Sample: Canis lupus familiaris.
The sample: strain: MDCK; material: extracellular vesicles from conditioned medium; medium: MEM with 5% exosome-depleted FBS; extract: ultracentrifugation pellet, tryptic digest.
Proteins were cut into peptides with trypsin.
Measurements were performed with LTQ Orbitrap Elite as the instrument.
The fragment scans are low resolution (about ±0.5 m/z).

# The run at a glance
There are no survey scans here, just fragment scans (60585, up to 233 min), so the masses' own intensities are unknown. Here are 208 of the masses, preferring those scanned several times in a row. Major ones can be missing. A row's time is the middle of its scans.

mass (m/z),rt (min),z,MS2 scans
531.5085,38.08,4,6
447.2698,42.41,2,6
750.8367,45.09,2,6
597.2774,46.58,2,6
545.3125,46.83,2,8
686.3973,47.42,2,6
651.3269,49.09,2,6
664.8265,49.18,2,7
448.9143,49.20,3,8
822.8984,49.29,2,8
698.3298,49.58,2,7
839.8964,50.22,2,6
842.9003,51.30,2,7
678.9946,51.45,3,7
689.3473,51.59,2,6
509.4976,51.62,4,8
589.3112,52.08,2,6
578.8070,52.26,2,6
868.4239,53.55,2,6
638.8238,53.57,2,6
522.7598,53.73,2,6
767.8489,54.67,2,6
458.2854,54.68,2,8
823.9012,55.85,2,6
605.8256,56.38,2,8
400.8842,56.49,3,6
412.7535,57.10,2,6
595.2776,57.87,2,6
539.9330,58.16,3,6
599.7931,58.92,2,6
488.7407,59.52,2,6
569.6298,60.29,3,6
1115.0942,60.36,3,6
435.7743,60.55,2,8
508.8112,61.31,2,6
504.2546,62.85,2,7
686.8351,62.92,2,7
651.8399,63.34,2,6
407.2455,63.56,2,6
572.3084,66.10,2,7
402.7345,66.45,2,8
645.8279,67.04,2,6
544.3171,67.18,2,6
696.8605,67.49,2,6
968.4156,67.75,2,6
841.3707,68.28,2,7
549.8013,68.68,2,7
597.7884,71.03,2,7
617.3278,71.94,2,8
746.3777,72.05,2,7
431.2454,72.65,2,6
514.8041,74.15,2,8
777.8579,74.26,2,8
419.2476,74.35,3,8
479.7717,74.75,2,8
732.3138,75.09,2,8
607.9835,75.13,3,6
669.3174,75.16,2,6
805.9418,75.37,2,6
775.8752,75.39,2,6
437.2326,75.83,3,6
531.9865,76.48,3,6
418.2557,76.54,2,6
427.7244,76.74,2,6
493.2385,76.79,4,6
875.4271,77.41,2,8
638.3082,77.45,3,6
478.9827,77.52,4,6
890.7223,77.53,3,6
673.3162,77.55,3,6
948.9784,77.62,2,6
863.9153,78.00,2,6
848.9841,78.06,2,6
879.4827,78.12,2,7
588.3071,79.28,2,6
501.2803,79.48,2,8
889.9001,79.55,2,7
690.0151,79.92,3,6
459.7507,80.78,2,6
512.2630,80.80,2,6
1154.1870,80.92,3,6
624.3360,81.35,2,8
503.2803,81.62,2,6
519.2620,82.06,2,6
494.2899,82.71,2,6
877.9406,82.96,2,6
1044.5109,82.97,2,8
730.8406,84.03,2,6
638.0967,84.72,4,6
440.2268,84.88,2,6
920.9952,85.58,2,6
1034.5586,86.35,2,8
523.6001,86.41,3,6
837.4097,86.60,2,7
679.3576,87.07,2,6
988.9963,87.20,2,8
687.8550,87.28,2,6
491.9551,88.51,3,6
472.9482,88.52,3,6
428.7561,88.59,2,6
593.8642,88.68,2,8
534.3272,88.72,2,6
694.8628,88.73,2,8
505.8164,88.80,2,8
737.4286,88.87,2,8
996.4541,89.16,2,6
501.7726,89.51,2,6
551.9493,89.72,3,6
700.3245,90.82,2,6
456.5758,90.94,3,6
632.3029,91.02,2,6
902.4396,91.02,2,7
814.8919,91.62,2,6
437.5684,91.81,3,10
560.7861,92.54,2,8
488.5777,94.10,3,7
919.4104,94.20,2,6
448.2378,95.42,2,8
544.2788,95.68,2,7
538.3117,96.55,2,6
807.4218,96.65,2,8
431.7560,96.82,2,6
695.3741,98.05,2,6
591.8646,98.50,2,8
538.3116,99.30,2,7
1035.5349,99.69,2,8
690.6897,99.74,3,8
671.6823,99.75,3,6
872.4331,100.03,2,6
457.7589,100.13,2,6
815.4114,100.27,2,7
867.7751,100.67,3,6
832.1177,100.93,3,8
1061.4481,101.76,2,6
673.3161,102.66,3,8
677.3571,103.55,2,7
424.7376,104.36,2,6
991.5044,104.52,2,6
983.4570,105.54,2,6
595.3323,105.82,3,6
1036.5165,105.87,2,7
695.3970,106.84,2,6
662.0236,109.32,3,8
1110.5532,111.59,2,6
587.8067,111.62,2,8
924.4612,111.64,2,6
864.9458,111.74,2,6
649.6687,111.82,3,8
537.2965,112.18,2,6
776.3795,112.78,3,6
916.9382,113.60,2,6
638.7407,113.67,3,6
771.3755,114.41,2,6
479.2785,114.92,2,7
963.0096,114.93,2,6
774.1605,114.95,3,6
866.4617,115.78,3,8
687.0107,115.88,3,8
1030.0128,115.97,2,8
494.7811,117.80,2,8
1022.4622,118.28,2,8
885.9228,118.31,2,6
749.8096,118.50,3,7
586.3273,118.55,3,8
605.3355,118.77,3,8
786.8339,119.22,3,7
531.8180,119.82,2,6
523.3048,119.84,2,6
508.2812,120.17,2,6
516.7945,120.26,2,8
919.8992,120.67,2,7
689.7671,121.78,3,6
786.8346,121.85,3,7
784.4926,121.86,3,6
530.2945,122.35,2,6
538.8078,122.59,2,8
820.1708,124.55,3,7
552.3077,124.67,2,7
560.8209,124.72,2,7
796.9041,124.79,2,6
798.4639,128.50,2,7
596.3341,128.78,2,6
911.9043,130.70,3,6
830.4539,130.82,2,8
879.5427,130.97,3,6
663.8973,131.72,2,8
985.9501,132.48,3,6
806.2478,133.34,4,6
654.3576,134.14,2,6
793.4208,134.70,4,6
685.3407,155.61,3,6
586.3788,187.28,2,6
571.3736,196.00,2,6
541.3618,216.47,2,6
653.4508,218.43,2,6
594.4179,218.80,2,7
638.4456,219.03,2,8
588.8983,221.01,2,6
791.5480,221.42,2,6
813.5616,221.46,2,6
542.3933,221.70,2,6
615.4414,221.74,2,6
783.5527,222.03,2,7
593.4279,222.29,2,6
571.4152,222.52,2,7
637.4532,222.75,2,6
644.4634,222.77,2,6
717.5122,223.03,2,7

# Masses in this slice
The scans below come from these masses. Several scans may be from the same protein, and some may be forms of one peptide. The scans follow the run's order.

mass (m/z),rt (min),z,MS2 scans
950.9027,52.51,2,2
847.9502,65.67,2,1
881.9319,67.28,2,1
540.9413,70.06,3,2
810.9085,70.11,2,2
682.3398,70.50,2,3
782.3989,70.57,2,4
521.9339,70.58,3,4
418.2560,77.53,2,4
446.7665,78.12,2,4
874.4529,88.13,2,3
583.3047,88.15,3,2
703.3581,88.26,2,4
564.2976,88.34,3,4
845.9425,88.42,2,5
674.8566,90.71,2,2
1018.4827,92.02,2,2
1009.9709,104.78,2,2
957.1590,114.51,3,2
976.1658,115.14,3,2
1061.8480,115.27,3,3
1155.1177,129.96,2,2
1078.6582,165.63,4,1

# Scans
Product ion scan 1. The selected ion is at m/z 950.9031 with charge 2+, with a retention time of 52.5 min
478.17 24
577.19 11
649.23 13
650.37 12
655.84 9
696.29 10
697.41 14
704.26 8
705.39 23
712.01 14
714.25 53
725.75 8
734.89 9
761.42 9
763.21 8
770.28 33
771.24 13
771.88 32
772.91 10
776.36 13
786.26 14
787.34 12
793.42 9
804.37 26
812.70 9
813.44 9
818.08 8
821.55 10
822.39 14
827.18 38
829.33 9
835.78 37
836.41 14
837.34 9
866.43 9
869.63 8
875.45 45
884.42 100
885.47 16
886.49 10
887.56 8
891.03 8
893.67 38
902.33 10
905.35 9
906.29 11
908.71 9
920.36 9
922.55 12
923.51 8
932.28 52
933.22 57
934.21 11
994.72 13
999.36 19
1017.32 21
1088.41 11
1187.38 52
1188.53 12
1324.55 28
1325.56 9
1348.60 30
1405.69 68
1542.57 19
Proposed sequence: DDKHGGYEDAVHSGALDD
Certainty: 99%
Source protein: T-complex protein 1 subunit alpha (TCP1, A0A8C0NFB2)
Ion assignments: [(478.17, "b4-H2O"), (577.19, "y6"), (696.29, "y7-H2O"), (714.25, "y7"), (734.89, "b14²⁺"), (770.28, "b15²⁺"), (771.88, "y15²⁺"), (813.44, "y8"), (835.78, "y16²⁺"), (884.42, "y9"), (885.47, "y9 13C"), (893.67, "y17²⁺"), (902.33, "b8"), (999.36, "y10 or b9-H2O"), (1017.32, "b9"), (1088.41, "b10"), (1187.38, "b11"), (1188.53, "b11 13C"), (1324.55, "b12"), (1325.56, "b12 13C"), (1348.60, "y13"), (1405.69, "y14"), (1542.57, "y15")]

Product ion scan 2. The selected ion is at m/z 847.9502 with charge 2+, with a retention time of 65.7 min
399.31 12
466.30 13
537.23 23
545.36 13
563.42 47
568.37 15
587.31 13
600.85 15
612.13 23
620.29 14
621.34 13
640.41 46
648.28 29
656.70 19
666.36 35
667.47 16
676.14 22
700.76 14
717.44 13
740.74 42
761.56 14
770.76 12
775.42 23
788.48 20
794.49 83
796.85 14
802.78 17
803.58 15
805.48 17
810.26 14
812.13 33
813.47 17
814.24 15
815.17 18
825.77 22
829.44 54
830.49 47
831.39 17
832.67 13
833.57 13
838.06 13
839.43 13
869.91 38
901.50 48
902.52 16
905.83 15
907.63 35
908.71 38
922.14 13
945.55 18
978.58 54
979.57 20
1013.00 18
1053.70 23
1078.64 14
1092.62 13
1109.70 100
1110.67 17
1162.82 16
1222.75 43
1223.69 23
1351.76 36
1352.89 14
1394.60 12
Proposed sequence: TNKEIMAIKEAYQR
Certainty: 99%
Source protein: Annexin A13 (ANXA13, Q29471)
Ion assignments: [(466.30, "y3"), (537.23, "y4"), (568.37, "b5-H2O"), (612.13, "y10²⁺"), (666.36, "y5"), (667.47, "y5 13C"), (717.44, "b6"), (740.74, "y12²⁺"), (788.48, "b7"), (794.49, "y6"), (901.50, "b8"), (902.52, "b8 13C"), (907.63, "y7"), (978.58, "y8"), (979.57, "y8 13C"), (1092.62, "y9-NH3"), (1109.70, "y9"), (1110.67, "y9 13C"), (1222.75, "y10"), (1223.69, "y10 13C"), (1351.76, "y11"), (1352.89, "y11 13C")]

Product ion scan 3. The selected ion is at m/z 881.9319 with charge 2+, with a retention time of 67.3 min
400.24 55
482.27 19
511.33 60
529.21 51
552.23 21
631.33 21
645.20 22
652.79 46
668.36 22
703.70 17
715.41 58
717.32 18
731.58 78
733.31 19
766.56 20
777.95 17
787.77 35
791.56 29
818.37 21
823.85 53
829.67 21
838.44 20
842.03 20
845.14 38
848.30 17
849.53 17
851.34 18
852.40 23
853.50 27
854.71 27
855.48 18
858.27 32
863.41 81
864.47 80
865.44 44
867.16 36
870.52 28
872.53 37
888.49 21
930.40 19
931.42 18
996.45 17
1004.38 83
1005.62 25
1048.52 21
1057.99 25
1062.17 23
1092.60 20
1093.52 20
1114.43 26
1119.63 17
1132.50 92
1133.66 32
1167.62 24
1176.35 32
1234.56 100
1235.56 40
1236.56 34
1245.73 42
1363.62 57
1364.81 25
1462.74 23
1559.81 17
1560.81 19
Proposed sequence: STISEIKEC(cam)ADEPVGK
Certainty: 99%
Source protein: Golgi apparatus protein 1 (GLG1, A0A8C0MBA2)
Ion assignments: [(400.24, "y4"), (529.21, "y5"), (631.33, "b6"), (715.41, "y7"), (731.58, "y13²⁺"), (787.77, "y14²⁺"), (838.44, "y15²⁺"), (870.52, "b8-H2O"), (888.49, "b8"), (1004.38, "y9"), (1048.52, "b9"), (1119.63, "b10"), (1132.50, "y10"), (1133.66, "y10 13C"), (1234.56, "b11"), (1235.56, "b11 13C"), (1245.73, "y11"), (1363.62, "b12"), (1364.81, "b12 13C"), (1559.81, "b14"), (1560.81, "b14 13C")]

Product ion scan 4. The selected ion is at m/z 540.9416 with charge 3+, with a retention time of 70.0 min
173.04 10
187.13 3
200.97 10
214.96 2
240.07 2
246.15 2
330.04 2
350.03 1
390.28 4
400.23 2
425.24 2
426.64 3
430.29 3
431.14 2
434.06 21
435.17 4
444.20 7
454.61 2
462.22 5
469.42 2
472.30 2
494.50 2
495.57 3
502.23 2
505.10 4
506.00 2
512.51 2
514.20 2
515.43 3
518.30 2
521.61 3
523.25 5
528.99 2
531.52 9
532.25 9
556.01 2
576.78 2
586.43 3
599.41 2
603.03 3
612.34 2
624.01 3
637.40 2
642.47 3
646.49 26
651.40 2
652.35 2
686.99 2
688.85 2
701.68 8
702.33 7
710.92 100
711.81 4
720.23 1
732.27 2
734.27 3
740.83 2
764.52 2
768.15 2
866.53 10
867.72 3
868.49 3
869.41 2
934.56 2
Proposed sequence: SLESDVK(cam)ADTSGNLK
Certainty: 70%
Close rivals: something unlisted (30%)
Source protein: Annexin A13 (ANXA13, Q29471), if the peptide is right
Ion assignments: [(173.04, "a2"), (200.97, "b2"), (444.20, "b8²⁺"), (514.20, "b5-H2O"), (532.25, "b5"), (646.49, "y12²⁺"), (710.92, "y13²⁺"), (734.27, "y7")]

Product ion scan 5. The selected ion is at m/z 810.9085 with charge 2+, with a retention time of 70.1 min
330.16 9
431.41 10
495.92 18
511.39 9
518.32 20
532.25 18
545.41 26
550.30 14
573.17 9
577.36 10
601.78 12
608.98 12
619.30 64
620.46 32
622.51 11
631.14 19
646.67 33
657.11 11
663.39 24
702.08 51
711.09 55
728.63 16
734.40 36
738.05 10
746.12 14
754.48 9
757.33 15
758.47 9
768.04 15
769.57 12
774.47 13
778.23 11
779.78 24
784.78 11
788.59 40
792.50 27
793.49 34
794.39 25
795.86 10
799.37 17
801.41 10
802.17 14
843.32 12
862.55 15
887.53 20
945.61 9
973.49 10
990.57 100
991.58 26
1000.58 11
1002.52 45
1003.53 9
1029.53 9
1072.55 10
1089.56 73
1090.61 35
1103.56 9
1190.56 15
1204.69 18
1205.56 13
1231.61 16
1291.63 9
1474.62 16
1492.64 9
Proposed sequence: SLESDVK(cam)ADTSGNLK
Certainty: 65%
Close rivals: something unlisted (35%)
Source protein: Annexin A13 (ANXA13, Q29471), if the peptide is right
Ion assignments: [(330.16, "b3"), (431.41, "y4"), (495.92, "y9²⁺"), (518.32, "y5"), (532.25, "b5"), (545.41, "y10²⁺"), (619.30, "y6"), (620.46, "y6 13C"), (646.67, "y12²⁺"), (702.08, "y13-H2O²⁺"), (711.09, "y13²⁺"), (734.40, "y7"), (738.05, "b14²⁺"), (799.37, "b7-NH3"), (802.17, "prec-H2O²⁺"), (887.53, "b8"), (973.49, "y9-NH3"), (990.57, "y9"), (991.58, "y9 13C"), (1002.52, "b9"), (1003.53, "b9 13C"), (1072.55, "y10-NH3"), (1089.56, "y10"), (1090.61, "y10 13C"), (1103.56, "b10"), (1190.56, "b11"), (1204.69, "y11"), (1205.56, "y11 13C"), (1291.63, "y12"), (1474.62, "b14")]

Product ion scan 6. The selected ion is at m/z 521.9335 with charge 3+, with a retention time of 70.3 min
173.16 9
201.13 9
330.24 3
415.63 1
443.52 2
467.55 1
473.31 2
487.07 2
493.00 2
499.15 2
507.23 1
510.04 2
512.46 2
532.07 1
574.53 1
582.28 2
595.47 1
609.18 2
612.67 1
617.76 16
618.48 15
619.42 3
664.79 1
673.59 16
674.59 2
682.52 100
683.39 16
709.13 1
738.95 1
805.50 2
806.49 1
Proposed sequence: SLESDVKADTSGNLK
Certainty: 99%
Source protein: Annexin A13 (ANXA13, Q29471)
Ion assignments: [(173.16, "a2"), (201.13, "b2"), (330.24, "b3"), (617.76, "y12²⁺"), (673.59, "y13-H2O²⁺"), (682.52, "y13²⁺"), (805.50, "y8"), (806.49, "y8 13C")]

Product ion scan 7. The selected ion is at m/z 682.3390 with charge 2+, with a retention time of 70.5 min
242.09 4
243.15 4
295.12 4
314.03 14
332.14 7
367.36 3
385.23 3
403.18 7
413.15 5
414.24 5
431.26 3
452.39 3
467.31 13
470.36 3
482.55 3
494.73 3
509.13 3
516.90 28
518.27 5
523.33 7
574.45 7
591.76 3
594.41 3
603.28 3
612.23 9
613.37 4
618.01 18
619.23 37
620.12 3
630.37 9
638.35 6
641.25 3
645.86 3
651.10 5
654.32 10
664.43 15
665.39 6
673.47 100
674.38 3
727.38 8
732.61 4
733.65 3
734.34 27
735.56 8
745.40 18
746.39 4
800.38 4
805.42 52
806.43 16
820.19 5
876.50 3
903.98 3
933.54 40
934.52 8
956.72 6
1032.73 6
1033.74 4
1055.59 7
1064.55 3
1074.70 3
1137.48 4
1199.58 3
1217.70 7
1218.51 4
Proposed sequence: ESDVKADTSGNLK
Certainty: 99%
Source protein: Annexin A13 (ANXA13, Q29471)
Ion assignments: [(314.03, "b3-H2O"), (332.14, "b3"), (467.31, "y9²⁺ or b9²⁺"), (516.90, "y10²⁺"), (518.27, "y5"), (574.45, "y11²⁺"), (612.23, "b6-H2O"), (618.01, "y12²⁺"), (619.23, "y6"), (620.12, "y6 13C"), (630.37, "b6"), (673.47, "prec-H2O²⁺"), (727.38, "b7-H2O"), (734.34, "y7"), (745.40, "b7"), (746.39, "b7 13C"), (805.42, "y8"), (806.43, "y8 13C"), (933.54, "y9"), (934.52, "y9 13C"), (1032.73, "y10"), (1033.74, "y10 13C"), (1199.58, "b12-H2O")]

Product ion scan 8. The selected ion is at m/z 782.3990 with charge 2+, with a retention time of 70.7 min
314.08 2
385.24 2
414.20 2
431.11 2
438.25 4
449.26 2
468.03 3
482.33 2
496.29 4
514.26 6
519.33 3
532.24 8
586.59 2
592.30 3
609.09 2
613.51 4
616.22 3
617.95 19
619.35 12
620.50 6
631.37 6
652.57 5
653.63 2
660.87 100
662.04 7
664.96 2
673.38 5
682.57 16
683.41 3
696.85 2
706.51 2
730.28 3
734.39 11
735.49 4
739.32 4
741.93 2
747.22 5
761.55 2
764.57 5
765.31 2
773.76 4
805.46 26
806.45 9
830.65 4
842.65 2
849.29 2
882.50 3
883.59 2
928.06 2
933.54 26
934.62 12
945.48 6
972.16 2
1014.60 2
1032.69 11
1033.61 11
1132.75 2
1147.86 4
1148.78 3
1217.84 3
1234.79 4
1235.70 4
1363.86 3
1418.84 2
The same neutral mass as scan 6, at another charge and at about the same time. Recurring here: scan 6's y8, y12²⁺ and y13²⁺.
Proposed sequence: SLESDVKADTSGNLK
Certainty: 99%
Source protein: Annexin A13 (ANXA13, Q29471)
Ion assignments: [(414.20, "y4-NH3"), (514.26, "b5-H2O"), (532.24, "b5"), (617.95, "y12²⁺"), (619.35, "y6"), (620.50, "y6 13C"), (631.37, "b6"), (682.57, "y13²⁺"), (734.39, "y7"), (735.49, "y7 13C"), (805.46, "y8"), (806.45, "y8 13C"), (933.54, "y9"), (934.62, "y9 13C"), (945.48, "b9"), (1014.60, "y10-H2O"), (1032.69, "y10"), (1234.79, "y12")]

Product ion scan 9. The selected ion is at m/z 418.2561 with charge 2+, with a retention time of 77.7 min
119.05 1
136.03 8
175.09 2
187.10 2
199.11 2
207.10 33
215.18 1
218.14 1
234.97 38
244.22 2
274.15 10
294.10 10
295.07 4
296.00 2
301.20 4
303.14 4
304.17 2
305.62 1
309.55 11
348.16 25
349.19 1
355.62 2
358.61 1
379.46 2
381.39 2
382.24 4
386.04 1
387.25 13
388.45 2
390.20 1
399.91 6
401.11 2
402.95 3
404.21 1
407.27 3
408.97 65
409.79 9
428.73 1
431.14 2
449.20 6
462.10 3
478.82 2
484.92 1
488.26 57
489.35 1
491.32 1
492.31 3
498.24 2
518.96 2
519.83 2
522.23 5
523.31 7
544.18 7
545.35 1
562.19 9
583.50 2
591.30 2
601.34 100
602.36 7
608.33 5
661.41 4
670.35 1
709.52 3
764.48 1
Proposed sequence: AYLTLVR
Certainty: 99%
Source protein: Annexin A13 (ANXA13, Q29471)
Ion assignments: [(136.03, "Y immonium"), (175.09, "y1"), (207.10, "a2"), (234.97, "b2"), (274.15, "y2"), (301.20, "y5²⁺"), (348.16, "b3"), (387.25, "y3"), (408.97, "prec-H2O²⁺"), (449.20, "b4"), (488.26, "y4"), (489.35, "y4 13C"), (562.19, "b5"), (601.34, "y5"), (602.36, "y5 13C"), (661.41, "b6")]

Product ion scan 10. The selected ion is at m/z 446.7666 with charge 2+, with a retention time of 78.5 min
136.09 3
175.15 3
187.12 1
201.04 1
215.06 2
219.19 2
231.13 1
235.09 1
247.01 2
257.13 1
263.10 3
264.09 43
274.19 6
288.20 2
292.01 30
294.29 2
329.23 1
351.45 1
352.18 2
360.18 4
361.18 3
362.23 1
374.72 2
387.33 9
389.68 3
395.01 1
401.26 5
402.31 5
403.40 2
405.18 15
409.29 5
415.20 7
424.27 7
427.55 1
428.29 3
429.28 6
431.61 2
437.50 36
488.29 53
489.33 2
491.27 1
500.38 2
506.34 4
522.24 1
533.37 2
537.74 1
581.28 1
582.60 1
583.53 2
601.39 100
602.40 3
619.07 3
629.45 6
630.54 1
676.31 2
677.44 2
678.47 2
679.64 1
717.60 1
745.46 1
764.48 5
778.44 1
Against scan 9, this peptide measures about 57.02 Da heavier. Recurring here: that scan's y1, y3, y4 and y5. Moved by the same mass: that scan's b2 to 292.01, b3 to 405.18, b4 to 506.34.
Proposed sequence: (cam)-AYLTLVR
Certainty: 70%
Close rivals: something unlisted (30%)
Source protein: Annexin A13 (ANXA13, Q29471), if the peptide is right
Ion assignments: [(136.09, "Y immonium"), (175.15, "y1"), (264.09, "a2"), (292.01, "b2"), (387.33, "y3"), (405.18, "b3"), (437.50, "prec-H2O²⁺"), (488.29, "y4"), (489.33, "y4 13C"), (506.34, "b4"), (601.39, "y5"), (602.40, "y5 13C"), (764.48, "y6")]

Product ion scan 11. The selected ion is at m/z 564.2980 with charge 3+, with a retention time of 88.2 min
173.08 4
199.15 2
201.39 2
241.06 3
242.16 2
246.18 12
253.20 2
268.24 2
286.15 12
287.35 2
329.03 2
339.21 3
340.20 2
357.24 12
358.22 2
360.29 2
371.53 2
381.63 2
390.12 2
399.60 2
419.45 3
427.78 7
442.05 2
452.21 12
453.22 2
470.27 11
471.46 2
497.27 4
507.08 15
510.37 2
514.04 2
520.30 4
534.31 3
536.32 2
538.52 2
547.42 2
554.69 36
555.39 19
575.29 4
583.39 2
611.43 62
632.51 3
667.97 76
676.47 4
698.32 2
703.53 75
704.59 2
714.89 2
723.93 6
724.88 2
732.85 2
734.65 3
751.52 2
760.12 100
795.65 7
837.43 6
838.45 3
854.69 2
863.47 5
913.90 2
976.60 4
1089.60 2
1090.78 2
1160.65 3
Proposed sequence: TALALLDRPSEYDAR
Certainty: 99%
Source protein: Annexin A13 (ANXA13, Q29471)
Ion assignments: [(173.08, "b2"), (246.18, "y2"), (268.24, "b3-H2O"), (286.15, "b3"), (339.21, "b4-H2O"), (357.24, "b4"), (358.22, "b4 13C"), (427.78, "b8²⁺"), (452.21, "b5-H2O"), (453.22, "b5-H2O 13C"), (470.27, "b5"), (471.46, "b5 13C"), (497.27, "y8²⁺"), (507.08, "y13³⁺"), (554.69, "y9²⁺"), (575.29, "b11-H2O²⁺"), (583.39, "b6"), (611.43, "y10²⁺"), (667.97, "y11²⁺"), (698.32, "b7"), (703.53, "y12²⁺"), (760.12, "y13²⁺"), (795.65, "y14²⁺"), (837.43, "y7"), (838.45, "y7 13C")]

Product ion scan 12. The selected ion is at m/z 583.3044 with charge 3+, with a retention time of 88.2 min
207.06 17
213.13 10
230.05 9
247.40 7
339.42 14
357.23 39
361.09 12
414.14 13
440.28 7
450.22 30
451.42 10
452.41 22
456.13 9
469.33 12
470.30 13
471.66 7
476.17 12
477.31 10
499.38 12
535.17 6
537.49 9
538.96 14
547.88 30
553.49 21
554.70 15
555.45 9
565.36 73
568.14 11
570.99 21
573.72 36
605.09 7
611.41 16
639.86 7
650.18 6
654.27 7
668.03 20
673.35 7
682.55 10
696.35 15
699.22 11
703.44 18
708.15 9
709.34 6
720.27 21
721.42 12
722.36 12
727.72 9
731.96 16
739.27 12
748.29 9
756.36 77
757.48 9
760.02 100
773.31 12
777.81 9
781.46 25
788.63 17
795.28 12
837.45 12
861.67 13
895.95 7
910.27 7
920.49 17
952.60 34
Against scan 11, the neutral mass is about 57.02 Da heavier. The peaks in common include that scan's y7, y10²⁺, y11²⁺, y12²⁺, y13²⁺ and y14²⁺. Shifted by that mass, divided by the ion's charge: scan 11's b2 to 230.05, b4 to 414.14, b8²⁺ to 456.13.
Proposed sequence: (cam)-TALALLDRPSEYDAR
Certainty: 50%
Close rivals: something unlisted (50%)
Source protein: Annexin A13 (ANXA13, Q29471), if the peptide is right
Ion assignments: [(230.05, "b2"), (361.09, "y3"), (414.14, "b4"), (456.13, "b8²⁺"), (611.41, "y10²⁺"), (668.03, "y11²⁺"), (703.44, "y12²⁺"), (760.02, "y13²⁺"), (795.28, "y14²⁺"), (837.45, "y7")]

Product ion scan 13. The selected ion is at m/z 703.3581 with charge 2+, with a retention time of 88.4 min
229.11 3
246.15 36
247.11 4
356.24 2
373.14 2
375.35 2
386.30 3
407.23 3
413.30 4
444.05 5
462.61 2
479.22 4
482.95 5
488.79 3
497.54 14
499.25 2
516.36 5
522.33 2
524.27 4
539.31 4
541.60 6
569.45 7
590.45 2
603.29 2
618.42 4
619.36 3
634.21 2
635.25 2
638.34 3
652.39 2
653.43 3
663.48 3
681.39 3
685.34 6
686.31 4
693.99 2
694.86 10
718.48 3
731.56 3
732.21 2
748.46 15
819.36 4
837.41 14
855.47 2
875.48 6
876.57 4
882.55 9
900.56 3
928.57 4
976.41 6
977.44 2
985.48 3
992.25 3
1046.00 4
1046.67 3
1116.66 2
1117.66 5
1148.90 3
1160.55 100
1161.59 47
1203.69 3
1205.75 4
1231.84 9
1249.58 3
Relative to scan 11, the neutral mass is about 285.17 Da lighter. The peaks in common include scan 11's y2, y7 and y8²⁺. Shifted by that mass: that scan's b7 to 413.30 (b4 here).
Proposed sequence: ALLDRPSEYDAR
Certainty: 99%
Source protein: Annexin A13 (ANXA13, Q29471)
Ion assignments: [(229.11, "y2-NH3"), (246.15, "y2"), (413.30, "b4"), (497.54, "y8²⁺"), (524.27, "y4"), (569.45, "b5"), (635.25, "y5-H2O"), (653.43, "y5"), (819.36, "y7-H2O"), (837.41, "y7"), (882.55, "b8"), (976.41, "y8-NH3"), (977.44, "y8-NH3 13C"), (1160.55, "b10"), (1161.59, "b10 13C")]

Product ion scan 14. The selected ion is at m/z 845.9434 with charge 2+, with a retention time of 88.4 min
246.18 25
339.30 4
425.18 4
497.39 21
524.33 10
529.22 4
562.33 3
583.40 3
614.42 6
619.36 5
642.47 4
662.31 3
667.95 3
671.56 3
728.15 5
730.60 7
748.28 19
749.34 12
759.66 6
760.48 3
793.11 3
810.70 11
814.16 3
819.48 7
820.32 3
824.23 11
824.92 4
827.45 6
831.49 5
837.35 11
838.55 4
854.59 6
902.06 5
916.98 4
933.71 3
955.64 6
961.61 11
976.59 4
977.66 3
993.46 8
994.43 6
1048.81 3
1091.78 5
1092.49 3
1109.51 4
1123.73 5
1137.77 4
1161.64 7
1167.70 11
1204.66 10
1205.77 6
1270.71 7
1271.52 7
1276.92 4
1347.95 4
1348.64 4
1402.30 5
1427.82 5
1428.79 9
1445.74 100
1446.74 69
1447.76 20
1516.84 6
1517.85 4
Same neutral mass as scan 11, in a different charge state and at about the same time. The peaks in common include that scan's b6, y2, y7, y8²⁺ and y11²⁺.
Proposed sequence: TALALLDRPSEYDAR
Certainty: 99%
Source protein: Annexin A13 (ANXA13, Q29471)
Ion assignments: [(246.18, "y2"), (339.30, "b4-H2O"), (497.39, "y8²⁺"), (524.33, "y4"), (583.40, "b6"), (667.95, "y11²⁺"), (837.35, "y7"), (854.59, "b8"), (933.71, "b9-H2O"), (993.46, "y8"), (994.43, "y8 13C"), (1167.70, "b11"), (1204.66, "y10-NH3"), (1205.77, "y10-NH3 13C"), (1427.82, "b13-H2O"), (1428.79, "b13-NH3"), (1445.74, "b13"), (1446.74, "b13 13C"), (1516.84, "b14"), (1517.85, "b14 13C")]

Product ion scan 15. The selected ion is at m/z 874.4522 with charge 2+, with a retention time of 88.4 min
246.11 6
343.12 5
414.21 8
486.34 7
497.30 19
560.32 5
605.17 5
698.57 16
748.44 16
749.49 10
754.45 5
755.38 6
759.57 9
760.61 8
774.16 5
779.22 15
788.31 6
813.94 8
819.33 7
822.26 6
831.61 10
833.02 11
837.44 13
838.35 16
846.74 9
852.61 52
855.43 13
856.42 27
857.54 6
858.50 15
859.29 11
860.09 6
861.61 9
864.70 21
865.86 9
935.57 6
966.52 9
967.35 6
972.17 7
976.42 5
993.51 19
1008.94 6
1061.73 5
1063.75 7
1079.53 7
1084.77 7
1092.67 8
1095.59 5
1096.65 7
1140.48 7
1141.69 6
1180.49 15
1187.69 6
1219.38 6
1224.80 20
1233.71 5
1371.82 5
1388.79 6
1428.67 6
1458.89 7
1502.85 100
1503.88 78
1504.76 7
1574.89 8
Compared with scan 14, this peptide measures about 57.02 Da heavier. Recurring here: scan 14's y2, y7, y8 and y8²⁺. Moved by the same mass: that scan's b11 to 1224.80, b13 to 1502.85.
Proposed sequence: (cam)-TALALLDRPSEYDAR
Certainty: 55%
Close rivals: something unlisted (45%)
Source protein: Annexin A13 (ANXA13, Q29471), if the peptide is right
Ion assignments: [(246.11, "y2"), (414.21, "b4"), (497.30, "y8²⁺"), (755.38, "b7"), (819.33, "y7-H2O"), (837.44, "y7"), (976.42, "y8-NH3"), (993.51, "y8"), (1095.59, "b10"), (1224.80, "b11"), (1388.79, "y12-NH3"), (1502.85, "b13"), (1503.88, "b13 13C")]

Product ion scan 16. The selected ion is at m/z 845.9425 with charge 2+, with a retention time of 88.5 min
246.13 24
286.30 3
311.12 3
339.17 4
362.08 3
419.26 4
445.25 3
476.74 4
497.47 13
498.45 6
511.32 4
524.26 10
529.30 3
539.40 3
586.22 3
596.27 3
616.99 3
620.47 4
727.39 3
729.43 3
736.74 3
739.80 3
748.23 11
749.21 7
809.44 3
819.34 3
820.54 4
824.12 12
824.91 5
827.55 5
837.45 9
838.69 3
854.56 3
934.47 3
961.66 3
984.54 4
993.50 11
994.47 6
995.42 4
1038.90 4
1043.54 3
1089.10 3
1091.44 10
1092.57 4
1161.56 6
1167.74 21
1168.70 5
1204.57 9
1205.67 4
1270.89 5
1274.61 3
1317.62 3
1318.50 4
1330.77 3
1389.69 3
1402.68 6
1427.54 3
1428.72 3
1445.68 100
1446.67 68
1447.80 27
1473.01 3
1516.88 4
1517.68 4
The same neutral mass as scan 11, at another charge and at about the same time. Recurring here: scan 11's b3, y2 and y8²⁺.
Proposed sequence: TALALLDRPSEYDAR
Certainty: 99%
Source protein: Annexin A13 (ANXA13, Q29471)
Ion assignments: [(246.13, "y2"), (286.30, "b3"), (339.17, "b4-H2O"), (497.47, "y8²⁺"), (524.26, "y4"), (819.34, "y7-H2O"), (820.54, "y7-NH3"), (854.56, "b8"), (934.47, "b9-NH3"), (993.50, "y8"), (994.47, "y8 13C"), (1091.44, "y9-NH3"), (1092.57, "y9-NH3 13C"), (1167.74, "b11"), (1168.70, "b11 13C"), (1204.57, "y10-NH3"), (1205.67, "y10-NH3 13C"), (1317.62, "y11-NH3"), (1330.77, "b12"), (1445.68, "b13"), (1446.67, "b13 13C"), (1516.88, "b14"), (1517.68, "b14 13C")]

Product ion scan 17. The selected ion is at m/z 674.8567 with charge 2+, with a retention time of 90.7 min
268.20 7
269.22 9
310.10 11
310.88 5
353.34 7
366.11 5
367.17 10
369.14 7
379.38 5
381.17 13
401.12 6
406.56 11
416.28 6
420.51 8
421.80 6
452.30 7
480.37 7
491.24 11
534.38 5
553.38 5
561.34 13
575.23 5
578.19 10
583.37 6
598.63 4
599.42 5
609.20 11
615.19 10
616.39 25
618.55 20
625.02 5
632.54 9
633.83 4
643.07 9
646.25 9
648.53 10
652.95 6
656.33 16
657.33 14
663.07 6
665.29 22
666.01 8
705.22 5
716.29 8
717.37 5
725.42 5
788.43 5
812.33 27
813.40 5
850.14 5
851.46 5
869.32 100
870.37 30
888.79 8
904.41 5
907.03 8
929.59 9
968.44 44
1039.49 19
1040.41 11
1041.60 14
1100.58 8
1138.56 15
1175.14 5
Proposed sequence: LPVAVGSFSGC(cam)VR
Certainty: 99%
Source protein: Laminin subunit alpha-5 (LAMA5, A0A8C0Z4K3)
Ion assignments: [(310.10, "b3"), (353.34, "a4"), (381.17, "b4"), (406.56, "y7²⁺"), (452.30, "a5"), (480.37, "b5"), (491.24, "y4"), (578.19, "y5"), (618.55, "y12²⁺"), (666.01, "prec-H2O²⁺"), (725.42, "y6"), (812.33, "y7"), (813.40, "y7 13C"), (869.32, "y8"), (870.37, "y8 13C"), (968.44, "y9"), (1039.49, "y10"), (1040.41, "y10 13C"), (1138.56, "y11")]

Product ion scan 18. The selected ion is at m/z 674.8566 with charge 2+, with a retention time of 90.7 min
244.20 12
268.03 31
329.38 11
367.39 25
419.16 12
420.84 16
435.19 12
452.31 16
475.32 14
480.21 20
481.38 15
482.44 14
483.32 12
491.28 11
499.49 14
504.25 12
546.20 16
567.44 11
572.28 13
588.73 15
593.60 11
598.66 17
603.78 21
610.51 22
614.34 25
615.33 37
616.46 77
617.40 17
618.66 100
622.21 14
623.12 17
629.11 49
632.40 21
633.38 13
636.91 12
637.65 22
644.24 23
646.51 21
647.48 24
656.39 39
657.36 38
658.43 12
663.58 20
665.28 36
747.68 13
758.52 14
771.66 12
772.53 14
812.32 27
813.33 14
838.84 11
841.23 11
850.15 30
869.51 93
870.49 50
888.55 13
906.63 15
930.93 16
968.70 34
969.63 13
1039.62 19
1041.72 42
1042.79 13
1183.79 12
Same precursor as scan 17 and at about the same time. Recurring here: scan 17's b5, y4, y7, y8, y9, y10 and y12²⁺.
Proposed sequence: LPVAVGSFSGC(cam)VR
Certainty: 98%
Source protein: Laminin subunit alpha-5 (LAMA5, A0A8C0Z4K3)
Ion assignments: [(435.19, "y8²⁺"), (452.31, "a5"), (480.21, "b5"), (491.28, "y4"), (618.66, "y12²⁺"), (771.66, "b8"), (812.32, "y7"), (813.33, "y7 13C"), (869.51, "y8"), (870.49, "y8 13C"), (968.70, "y9"), (969.63, "y9 13C"), (1039.62, "y10")]

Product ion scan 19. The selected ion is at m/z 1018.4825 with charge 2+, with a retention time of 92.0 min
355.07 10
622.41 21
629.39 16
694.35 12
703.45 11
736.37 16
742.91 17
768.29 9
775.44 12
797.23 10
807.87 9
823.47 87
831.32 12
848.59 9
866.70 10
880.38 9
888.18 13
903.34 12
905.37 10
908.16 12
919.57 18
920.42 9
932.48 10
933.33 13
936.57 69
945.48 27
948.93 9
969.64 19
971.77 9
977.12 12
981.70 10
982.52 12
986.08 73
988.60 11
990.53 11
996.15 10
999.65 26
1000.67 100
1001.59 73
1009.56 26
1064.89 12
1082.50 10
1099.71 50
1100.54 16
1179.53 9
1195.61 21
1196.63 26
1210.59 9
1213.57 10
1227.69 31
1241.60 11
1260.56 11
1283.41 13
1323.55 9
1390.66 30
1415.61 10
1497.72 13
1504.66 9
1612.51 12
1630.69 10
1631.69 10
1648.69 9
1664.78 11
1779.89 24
Proposed sequence: QKDC(cam)NYQYISNSFQIK
Certainty: 99%
Source protein: MAC-inhibitory protein (A0A8C0P373)
Ion assignments: [(622.41, "y5"), (629.39, "b5-NH3"), (736.37, "y6"), (823.47, "y7"), (919.57, "y8-NH3 or b7-H2O"), (936.57, "y8"), (945.48, "b15²⁺ or y15-H2O²⁺"), (1009.56, "prec-H2O²⁺"), (1082.50, "b8-H2O"), (1099.71, "y9"), (1195.61, "b9-H2O"), (1196.63, "b9-NH3"), (1213.57, "b9"), (1227.69, "y10"), (1390.66, "y11"), (1504.66, "y12"), (1630.69, "b13-H2O"), (1648.69, "b13"), (1664.78, "y13"), (1779.89, "y14")]

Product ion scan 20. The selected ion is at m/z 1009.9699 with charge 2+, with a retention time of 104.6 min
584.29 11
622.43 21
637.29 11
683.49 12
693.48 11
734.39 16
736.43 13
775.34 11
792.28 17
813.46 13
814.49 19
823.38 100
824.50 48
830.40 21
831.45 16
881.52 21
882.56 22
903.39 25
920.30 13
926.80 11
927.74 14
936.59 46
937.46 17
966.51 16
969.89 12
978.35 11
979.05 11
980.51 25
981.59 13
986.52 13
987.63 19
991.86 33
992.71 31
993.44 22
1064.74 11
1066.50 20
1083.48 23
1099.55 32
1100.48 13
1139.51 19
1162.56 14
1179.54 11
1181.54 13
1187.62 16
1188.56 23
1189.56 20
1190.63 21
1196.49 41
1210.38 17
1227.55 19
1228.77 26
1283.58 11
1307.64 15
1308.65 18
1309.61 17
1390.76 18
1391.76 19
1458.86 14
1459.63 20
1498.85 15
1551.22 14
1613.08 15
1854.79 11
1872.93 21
Against scan 19, this peptide measures about 17.03 Da lighter. The peaks in common include that scan's y5, y6, y7, y8, y9, y10 and y11. Shifted by that mass: that scan's b9 to 1196.49.
Proposed sequence: (pyro)-QKDC(cam)NYQYISNSFQIK
Certainty: 99%
Source protein: MAC-inhibitory protein (A0A8C0P373)
Ion assignments: [(622.43, "y5"), (736.43, "y6"), (775.34, "b6-NH3"), (792.28, "b6"), (823.38, "y7"), (824.50, "y7 13C"), (903.39, "b7-NH3"), (920.30, "b7"), (936.59, "y8"), (937.46, "y8 13C"), (1066.50, "b8-NH3"), (1083.48, "b8"), (1099.55, "y9"), (1100.48, "y9 13C"), (1179.54, "b9-NH3"), (1196.49, "b9"), (1227.55, "y10"), (1283.58, "b10"), (1390.76, "y11"), (1391.76, "y11 13C"), (1854.79, "b15-H2O"), (1872.93, "b15")]

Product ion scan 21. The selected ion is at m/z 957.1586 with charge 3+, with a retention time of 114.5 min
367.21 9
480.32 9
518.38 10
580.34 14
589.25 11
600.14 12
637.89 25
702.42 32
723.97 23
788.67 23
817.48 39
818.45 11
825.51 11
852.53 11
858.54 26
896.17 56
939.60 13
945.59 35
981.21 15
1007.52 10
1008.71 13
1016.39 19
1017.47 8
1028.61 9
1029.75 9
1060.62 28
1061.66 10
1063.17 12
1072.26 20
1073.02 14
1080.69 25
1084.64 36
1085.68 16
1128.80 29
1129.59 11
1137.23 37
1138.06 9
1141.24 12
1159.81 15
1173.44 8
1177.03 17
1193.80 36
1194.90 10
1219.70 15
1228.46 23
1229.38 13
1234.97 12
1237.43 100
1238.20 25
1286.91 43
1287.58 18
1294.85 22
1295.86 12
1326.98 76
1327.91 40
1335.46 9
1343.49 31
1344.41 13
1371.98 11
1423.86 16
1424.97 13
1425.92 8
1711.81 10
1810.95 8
Proposed sequence: AILVSLLQANRDEGDDVDKDLAGQDAK
Certainty: 99%
Source protein: Annexin A13 (ANXA13, Q29471)
Ion assignments: [(518.38, "y5"), (580.34, "y11²⁺"), (589.25, "y6"), (637.89, "y12²⁺"), (702.42, "y7"), (723.97, "y14²⁺"), (788.67, "y15²⁺"), (817.48, "y8"), (818.45, "y8 13C"), (825.51, "y23³⁺"), (858.54, "y24³⁺"), (896.17, "y25³⁺"), (945.59, "y9"), (981.21, "y18²⁺"), (1007.52, "y19-H2O²⁺"), (1060.62, "y10"), (1061.66, "y10 13C"), (1080.69, "y20²⁺"), (1084.64, "b20²⁺"), (1137.23, "y21²⁺"), (1141.24, "b21²⁺"), (1159.81, "y11"), (1177.03, "b22²⁺"), (1193.80, "y22²⁺"), (1237.43, "y23²⁺"), (1286.91, "y24²⁺"), (1294.85, "b12"), (1295.86, "b12 13C"), (1326.98, "b25²⁺"), (1343.49, "y25²⁺"), (1423.86, "b13"), (1424.97, "b13 13C")]

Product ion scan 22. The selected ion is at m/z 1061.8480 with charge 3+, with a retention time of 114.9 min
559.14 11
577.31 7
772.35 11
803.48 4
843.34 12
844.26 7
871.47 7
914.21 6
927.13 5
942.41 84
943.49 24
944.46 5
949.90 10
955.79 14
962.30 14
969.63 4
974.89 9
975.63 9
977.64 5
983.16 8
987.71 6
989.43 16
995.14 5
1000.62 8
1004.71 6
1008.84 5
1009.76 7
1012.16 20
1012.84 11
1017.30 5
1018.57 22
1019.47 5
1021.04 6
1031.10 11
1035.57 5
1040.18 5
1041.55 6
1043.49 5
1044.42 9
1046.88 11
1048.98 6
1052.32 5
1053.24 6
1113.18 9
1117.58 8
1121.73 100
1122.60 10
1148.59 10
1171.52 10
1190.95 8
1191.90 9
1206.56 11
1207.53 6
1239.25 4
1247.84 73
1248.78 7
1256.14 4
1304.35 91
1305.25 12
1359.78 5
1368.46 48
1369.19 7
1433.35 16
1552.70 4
Proposed sequence: NSRDEAVAVPEEGSAHQGNSPTFILQETSL
Certainty: 90%
Source protein: Sodium-dependent multivitamin transporter (SLC5A6, A0A8C0S0C8)
Ion assignments: [(559.14, "y5-H2O"), (577.31, "y5"), (772.35, "b7"), (803.48, "y7"), (843.34, "b8"), (844.26, "b8 13C"), (942.41, "b9"), (943.49, "b9 13C"), (955.79, "b27³⁺"), (974.89, "b19²⁺"), (1018.57, "b20²⁺"), (1117.58, "b22²⁺"), (1121.73, "y21²⁺"), (1148.59, "y10"), (1171.52, "y22²⁺"), (1190.95, "b23²⁺"), (1206.56, "y23²⁺"), (1247.84, "b24²⁺"), (1256.14, "y24²⁺"), (1304.35, "b25²⁺"), (1368.46, "b26²⁺")]

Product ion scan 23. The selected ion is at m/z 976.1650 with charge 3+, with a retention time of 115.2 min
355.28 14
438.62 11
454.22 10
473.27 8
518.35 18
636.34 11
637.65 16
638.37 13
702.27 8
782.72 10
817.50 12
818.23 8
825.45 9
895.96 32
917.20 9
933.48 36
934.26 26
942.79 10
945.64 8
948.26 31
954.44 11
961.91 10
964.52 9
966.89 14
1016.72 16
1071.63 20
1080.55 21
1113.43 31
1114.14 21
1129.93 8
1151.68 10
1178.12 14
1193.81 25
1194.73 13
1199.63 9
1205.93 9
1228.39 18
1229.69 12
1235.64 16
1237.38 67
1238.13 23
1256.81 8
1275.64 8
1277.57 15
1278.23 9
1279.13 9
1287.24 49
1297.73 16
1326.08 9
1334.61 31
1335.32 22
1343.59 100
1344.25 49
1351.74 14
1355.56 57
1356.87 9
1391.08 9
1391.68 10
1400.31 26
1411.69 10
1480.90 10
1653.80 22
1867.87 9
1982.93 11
Relative to scan 21, the neutral mass is about 57.02 Da heavier. The peaks in common include scan 21's y7, y8, y9, y22²⁺, y23²⁺, y23³⁺, y25²⁺ and y25³⁺. Shifted by that mass, divided by the ion's charge: scan 21's b12 to 1351.74, b13 to 1480.90, b20²⁺ to 1113.43, b25²⁺ to 1355.56.
Proposed sequence: (cam)-AILVSLLQANRDEGDDVDKDLAGQDAK
Certainty: 70%
Close rivals: something unlisted (30%)
Source protein: Annexin A13 (ANXA13, Q29471), if the peptide is right
Ion assignments: [(355.28, "b3"), (454.22, "b4"), (473.27, "y9²⁺"), (518.35, "y5"), (636.34, "b6-H2O"), (702.27, "y7"), (817.50, "y8"), (818.23, "b15-H2O²⁺"), (825.45, "y23³⁺"), (895.96, "y25³⁺"), (933.48, "y26³⁺ or b17²⁺"), (945.64, "y9"), (966.89, "b9"), (1016.72, "y19²⁺"), (1071.63, "y20-H2O²⁺"), (1080.55, "y20²⁺ or b10"), (1113.43, "b20²⁺"), (1193.81, "y22²⁺"), (1228.39, "y23-H2O²⁺"), (1237.38, "y23²⁺"), (1256.81, "y12-H2O"), (1297.73, "b24²⁺"), (1343.59, "y25²⁺"), (1351.74, "b12"), (1355.56, "b25²⁺"), (1391.08, "b26²⁺ or y26-H2O²⁺"), (1480.90, "b13")]

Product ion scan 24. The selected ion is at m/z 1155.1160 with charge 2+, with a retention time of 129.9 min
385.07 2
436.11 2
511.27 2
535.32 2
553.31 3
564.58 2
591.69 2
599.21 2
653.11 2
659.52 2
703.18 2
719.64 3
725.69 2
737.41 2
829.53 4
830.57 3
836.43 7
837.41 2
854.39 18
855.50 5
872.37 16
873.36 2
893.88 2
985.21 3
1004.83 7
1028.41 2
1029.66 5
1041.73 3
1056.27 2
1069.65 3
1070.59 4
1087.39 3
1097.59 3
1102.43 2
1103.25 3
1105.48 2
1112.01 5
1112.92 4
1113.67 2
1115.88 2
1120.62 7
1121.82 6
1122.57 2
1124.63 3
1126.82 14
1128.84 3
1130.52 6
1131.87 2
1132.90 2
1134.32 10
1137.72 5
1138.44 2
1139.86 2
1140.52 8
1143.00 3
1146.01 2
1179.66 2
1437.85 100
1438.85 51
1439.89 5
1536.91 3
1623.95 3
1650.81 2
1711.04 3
Proposed sequence: TAEPAESSVPPITSIGIDNLGLK
Certainty: 90%
Source protein: Solute carrier family 35 member F2 (SLC35F2, A0A8C0SHZ8)
Ion assignments: [(659.52, "y6"), (719.64, "y14²⁺"), (829.53, "y8"), (830.57, "y8 13C"), (854.39, "b9-H2O"), (855.50, "b9-H2O 13C"), (872.37, "b9"), (873.36, "b9 13C"), (1029.66, "y10"), (1130.52, "y11"), (1179.66, "b12"), (1437.85, "y14"), (1438.85, "y14 13C"), (1536.91, "y15"), (1623.95, "y16"), (1711.04, "y17")]

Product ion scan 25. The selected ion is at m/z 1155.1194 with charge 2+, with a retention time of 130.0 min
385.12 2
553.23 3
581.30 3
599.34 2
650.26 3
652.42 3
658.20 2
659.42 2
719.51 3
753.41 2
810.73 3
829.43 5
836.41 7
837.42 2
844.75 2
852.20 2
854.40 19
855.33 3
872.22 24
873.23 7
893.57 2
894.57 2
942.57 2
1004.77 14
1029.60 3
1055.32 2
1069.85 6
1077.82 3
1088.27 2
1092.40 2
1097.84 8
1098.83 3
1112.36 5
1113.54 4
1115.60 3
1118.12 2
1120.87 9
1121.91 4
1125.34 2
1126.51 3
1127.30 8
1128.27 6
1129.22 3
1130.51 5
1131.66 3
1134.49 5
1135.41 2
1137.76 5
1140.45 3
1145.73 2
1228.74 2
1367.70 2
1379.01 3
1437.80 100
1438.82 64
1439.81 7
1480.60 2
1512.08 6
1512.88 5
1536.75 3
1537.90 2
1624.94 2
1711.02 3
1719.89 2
The same precursor as scan 24 and at about the same time. Shared peaks include scan 24's y6, y8, y10, y11, y14, y14²⁺, y15 and y17.
Proposed sequence: TAEPAESSVPPITSIGIDNLGLK
Certainty: 90%
Source protein: Solute carrier family 35 member F2 (SLC35F2, A0A8C0SHZ8)
Ion assignments: [(581.30, "b6-H2O"), (599.34, "b6"), (659.42, "y6"), (719.51, "y14²⁺"), (829.43, "y8"), (854.40, "b9-H2O"), (855.33, "b9-H2O 13C"), (872.22, "b9"), (873.23, "b9 13C"), (942.57, "y9"), (1004.77, "y20²⁺"), (1029.60, "y10"), (1130.51, "y11"), (1131.66, "y11 13C"), (1367.70, "b14"), (1437.80, "y14"), (1438.82, "y14 13C"), (1480.60, "b15"), (1536.75, "y15"), (1711.02, "y17")]

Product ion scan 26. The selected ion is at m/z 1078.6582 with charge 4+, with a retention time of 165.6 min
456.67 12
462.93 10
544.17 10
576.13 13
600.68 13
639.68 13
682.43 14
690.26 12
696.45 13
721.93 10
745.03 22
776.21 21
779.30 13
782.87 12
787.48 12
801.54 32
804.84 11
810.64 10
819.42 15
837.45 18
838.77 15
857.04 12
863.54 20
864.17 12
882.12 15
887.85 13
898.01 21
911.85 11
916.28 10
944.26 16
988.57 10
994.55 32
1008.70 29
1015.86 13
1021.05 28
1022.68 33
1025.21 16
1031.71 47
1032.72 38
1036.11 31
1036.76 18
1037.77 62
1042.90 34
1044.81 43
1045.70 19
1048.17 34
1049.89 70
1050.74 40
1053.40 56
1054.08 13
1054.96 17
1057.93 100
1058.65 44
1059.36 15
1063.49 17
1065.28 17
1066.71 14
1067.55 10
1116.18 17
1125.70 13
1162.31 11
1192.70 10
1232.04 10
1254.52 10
Proposed sequence: not identified

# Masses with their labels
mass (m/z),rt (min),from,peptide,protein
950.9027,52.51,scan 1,DDKHGGYEDAVHSGALDD,TCP1
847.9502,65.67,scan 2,TNKEIMAIKEAYQR,ANXA13
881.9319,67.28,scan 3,STISEIKEC(cam)ADEPVGK,GLG1
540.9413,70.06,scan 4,SLESDVK(cam)ADTSGNLK (uncertain),"ANXA13, if the peptide is right"
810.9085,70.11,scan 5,SLESDVK(cam)ADTSGNLK (uncertain),"ANXA13, if the peptide is right"
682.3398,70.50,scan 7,ESDVKADTSGNLK,ANXA13
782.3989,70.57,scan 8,SLESDVKADTSGNLK,ANXA13
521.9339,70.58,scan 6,SLESDVKADTSGNLK,ANXA13
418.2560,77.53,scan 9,AYLTLVR,ANXA13
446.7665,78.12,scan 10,(cam)-AYLTLVR (uncertain),"ANXA13, if the peptide is right"
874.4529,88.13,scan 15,(cam)-TALALLDRPSEYDAR (uncertain),"ANXA13, if the peptide is right"
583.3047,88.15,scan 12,(cam)-TALALLDRPSEYDAR (uncertain),"ANXA13, if the peptide is right"
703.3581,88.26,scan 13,ALLDRPSEYDAR,ANXA13
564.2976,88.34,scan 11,TALALLDRPSEYDAR,ANXA13
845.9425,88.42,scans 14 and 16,TALALLDRPSEYDAR,ANXA13
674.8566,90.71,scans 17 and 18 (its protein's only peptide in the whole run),LPVAVGSFSGC(cam)VR,LAMA5 (rests on one peptide)
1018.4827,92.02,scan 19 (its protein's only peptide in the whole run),QKDC(cam)NYQYISNSFQIK,MAC-inhibitory protein (A0A8C0P373) (rests on one peptide)
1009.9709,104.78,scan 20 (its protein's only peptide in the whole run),(pyro)-QKDC(cam)NYQYISNSFQIK,MAC-inhibitory protein (A0A8C0P373) (rests on one peptide)
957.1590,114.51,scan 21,AILVSLLQANRDEGDDVDKDLAGQDAK,ANXA13
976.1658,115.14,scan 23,(cam)-AILVSLLQANRDEGDDVDKDLAGQDAK (uncertain),"ANXA13, if the peptide is right"
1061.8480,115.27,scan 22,NSRDEAVAVPEEGSAHQGNSPTFILQETSL,SLC5A6
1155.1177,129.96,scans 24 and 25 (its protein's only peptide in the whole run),TAEPAESSVPPITSIGIDNLGLK,SLC35F2 (rests on one peptide)
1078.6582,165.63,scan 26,unknown,-

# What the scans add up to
- Scans 2, 6, 7, 8, 9, 11, 13, 14, 16 and 21: 7 peptides of Annexin A13 (ANXA13, Q29471). These scans cover residues 79-93, 117-130, 135-176 and 235-241 of its 316 residues. Scans 4, 5, 10, 12, 15 and 23 may belong here too.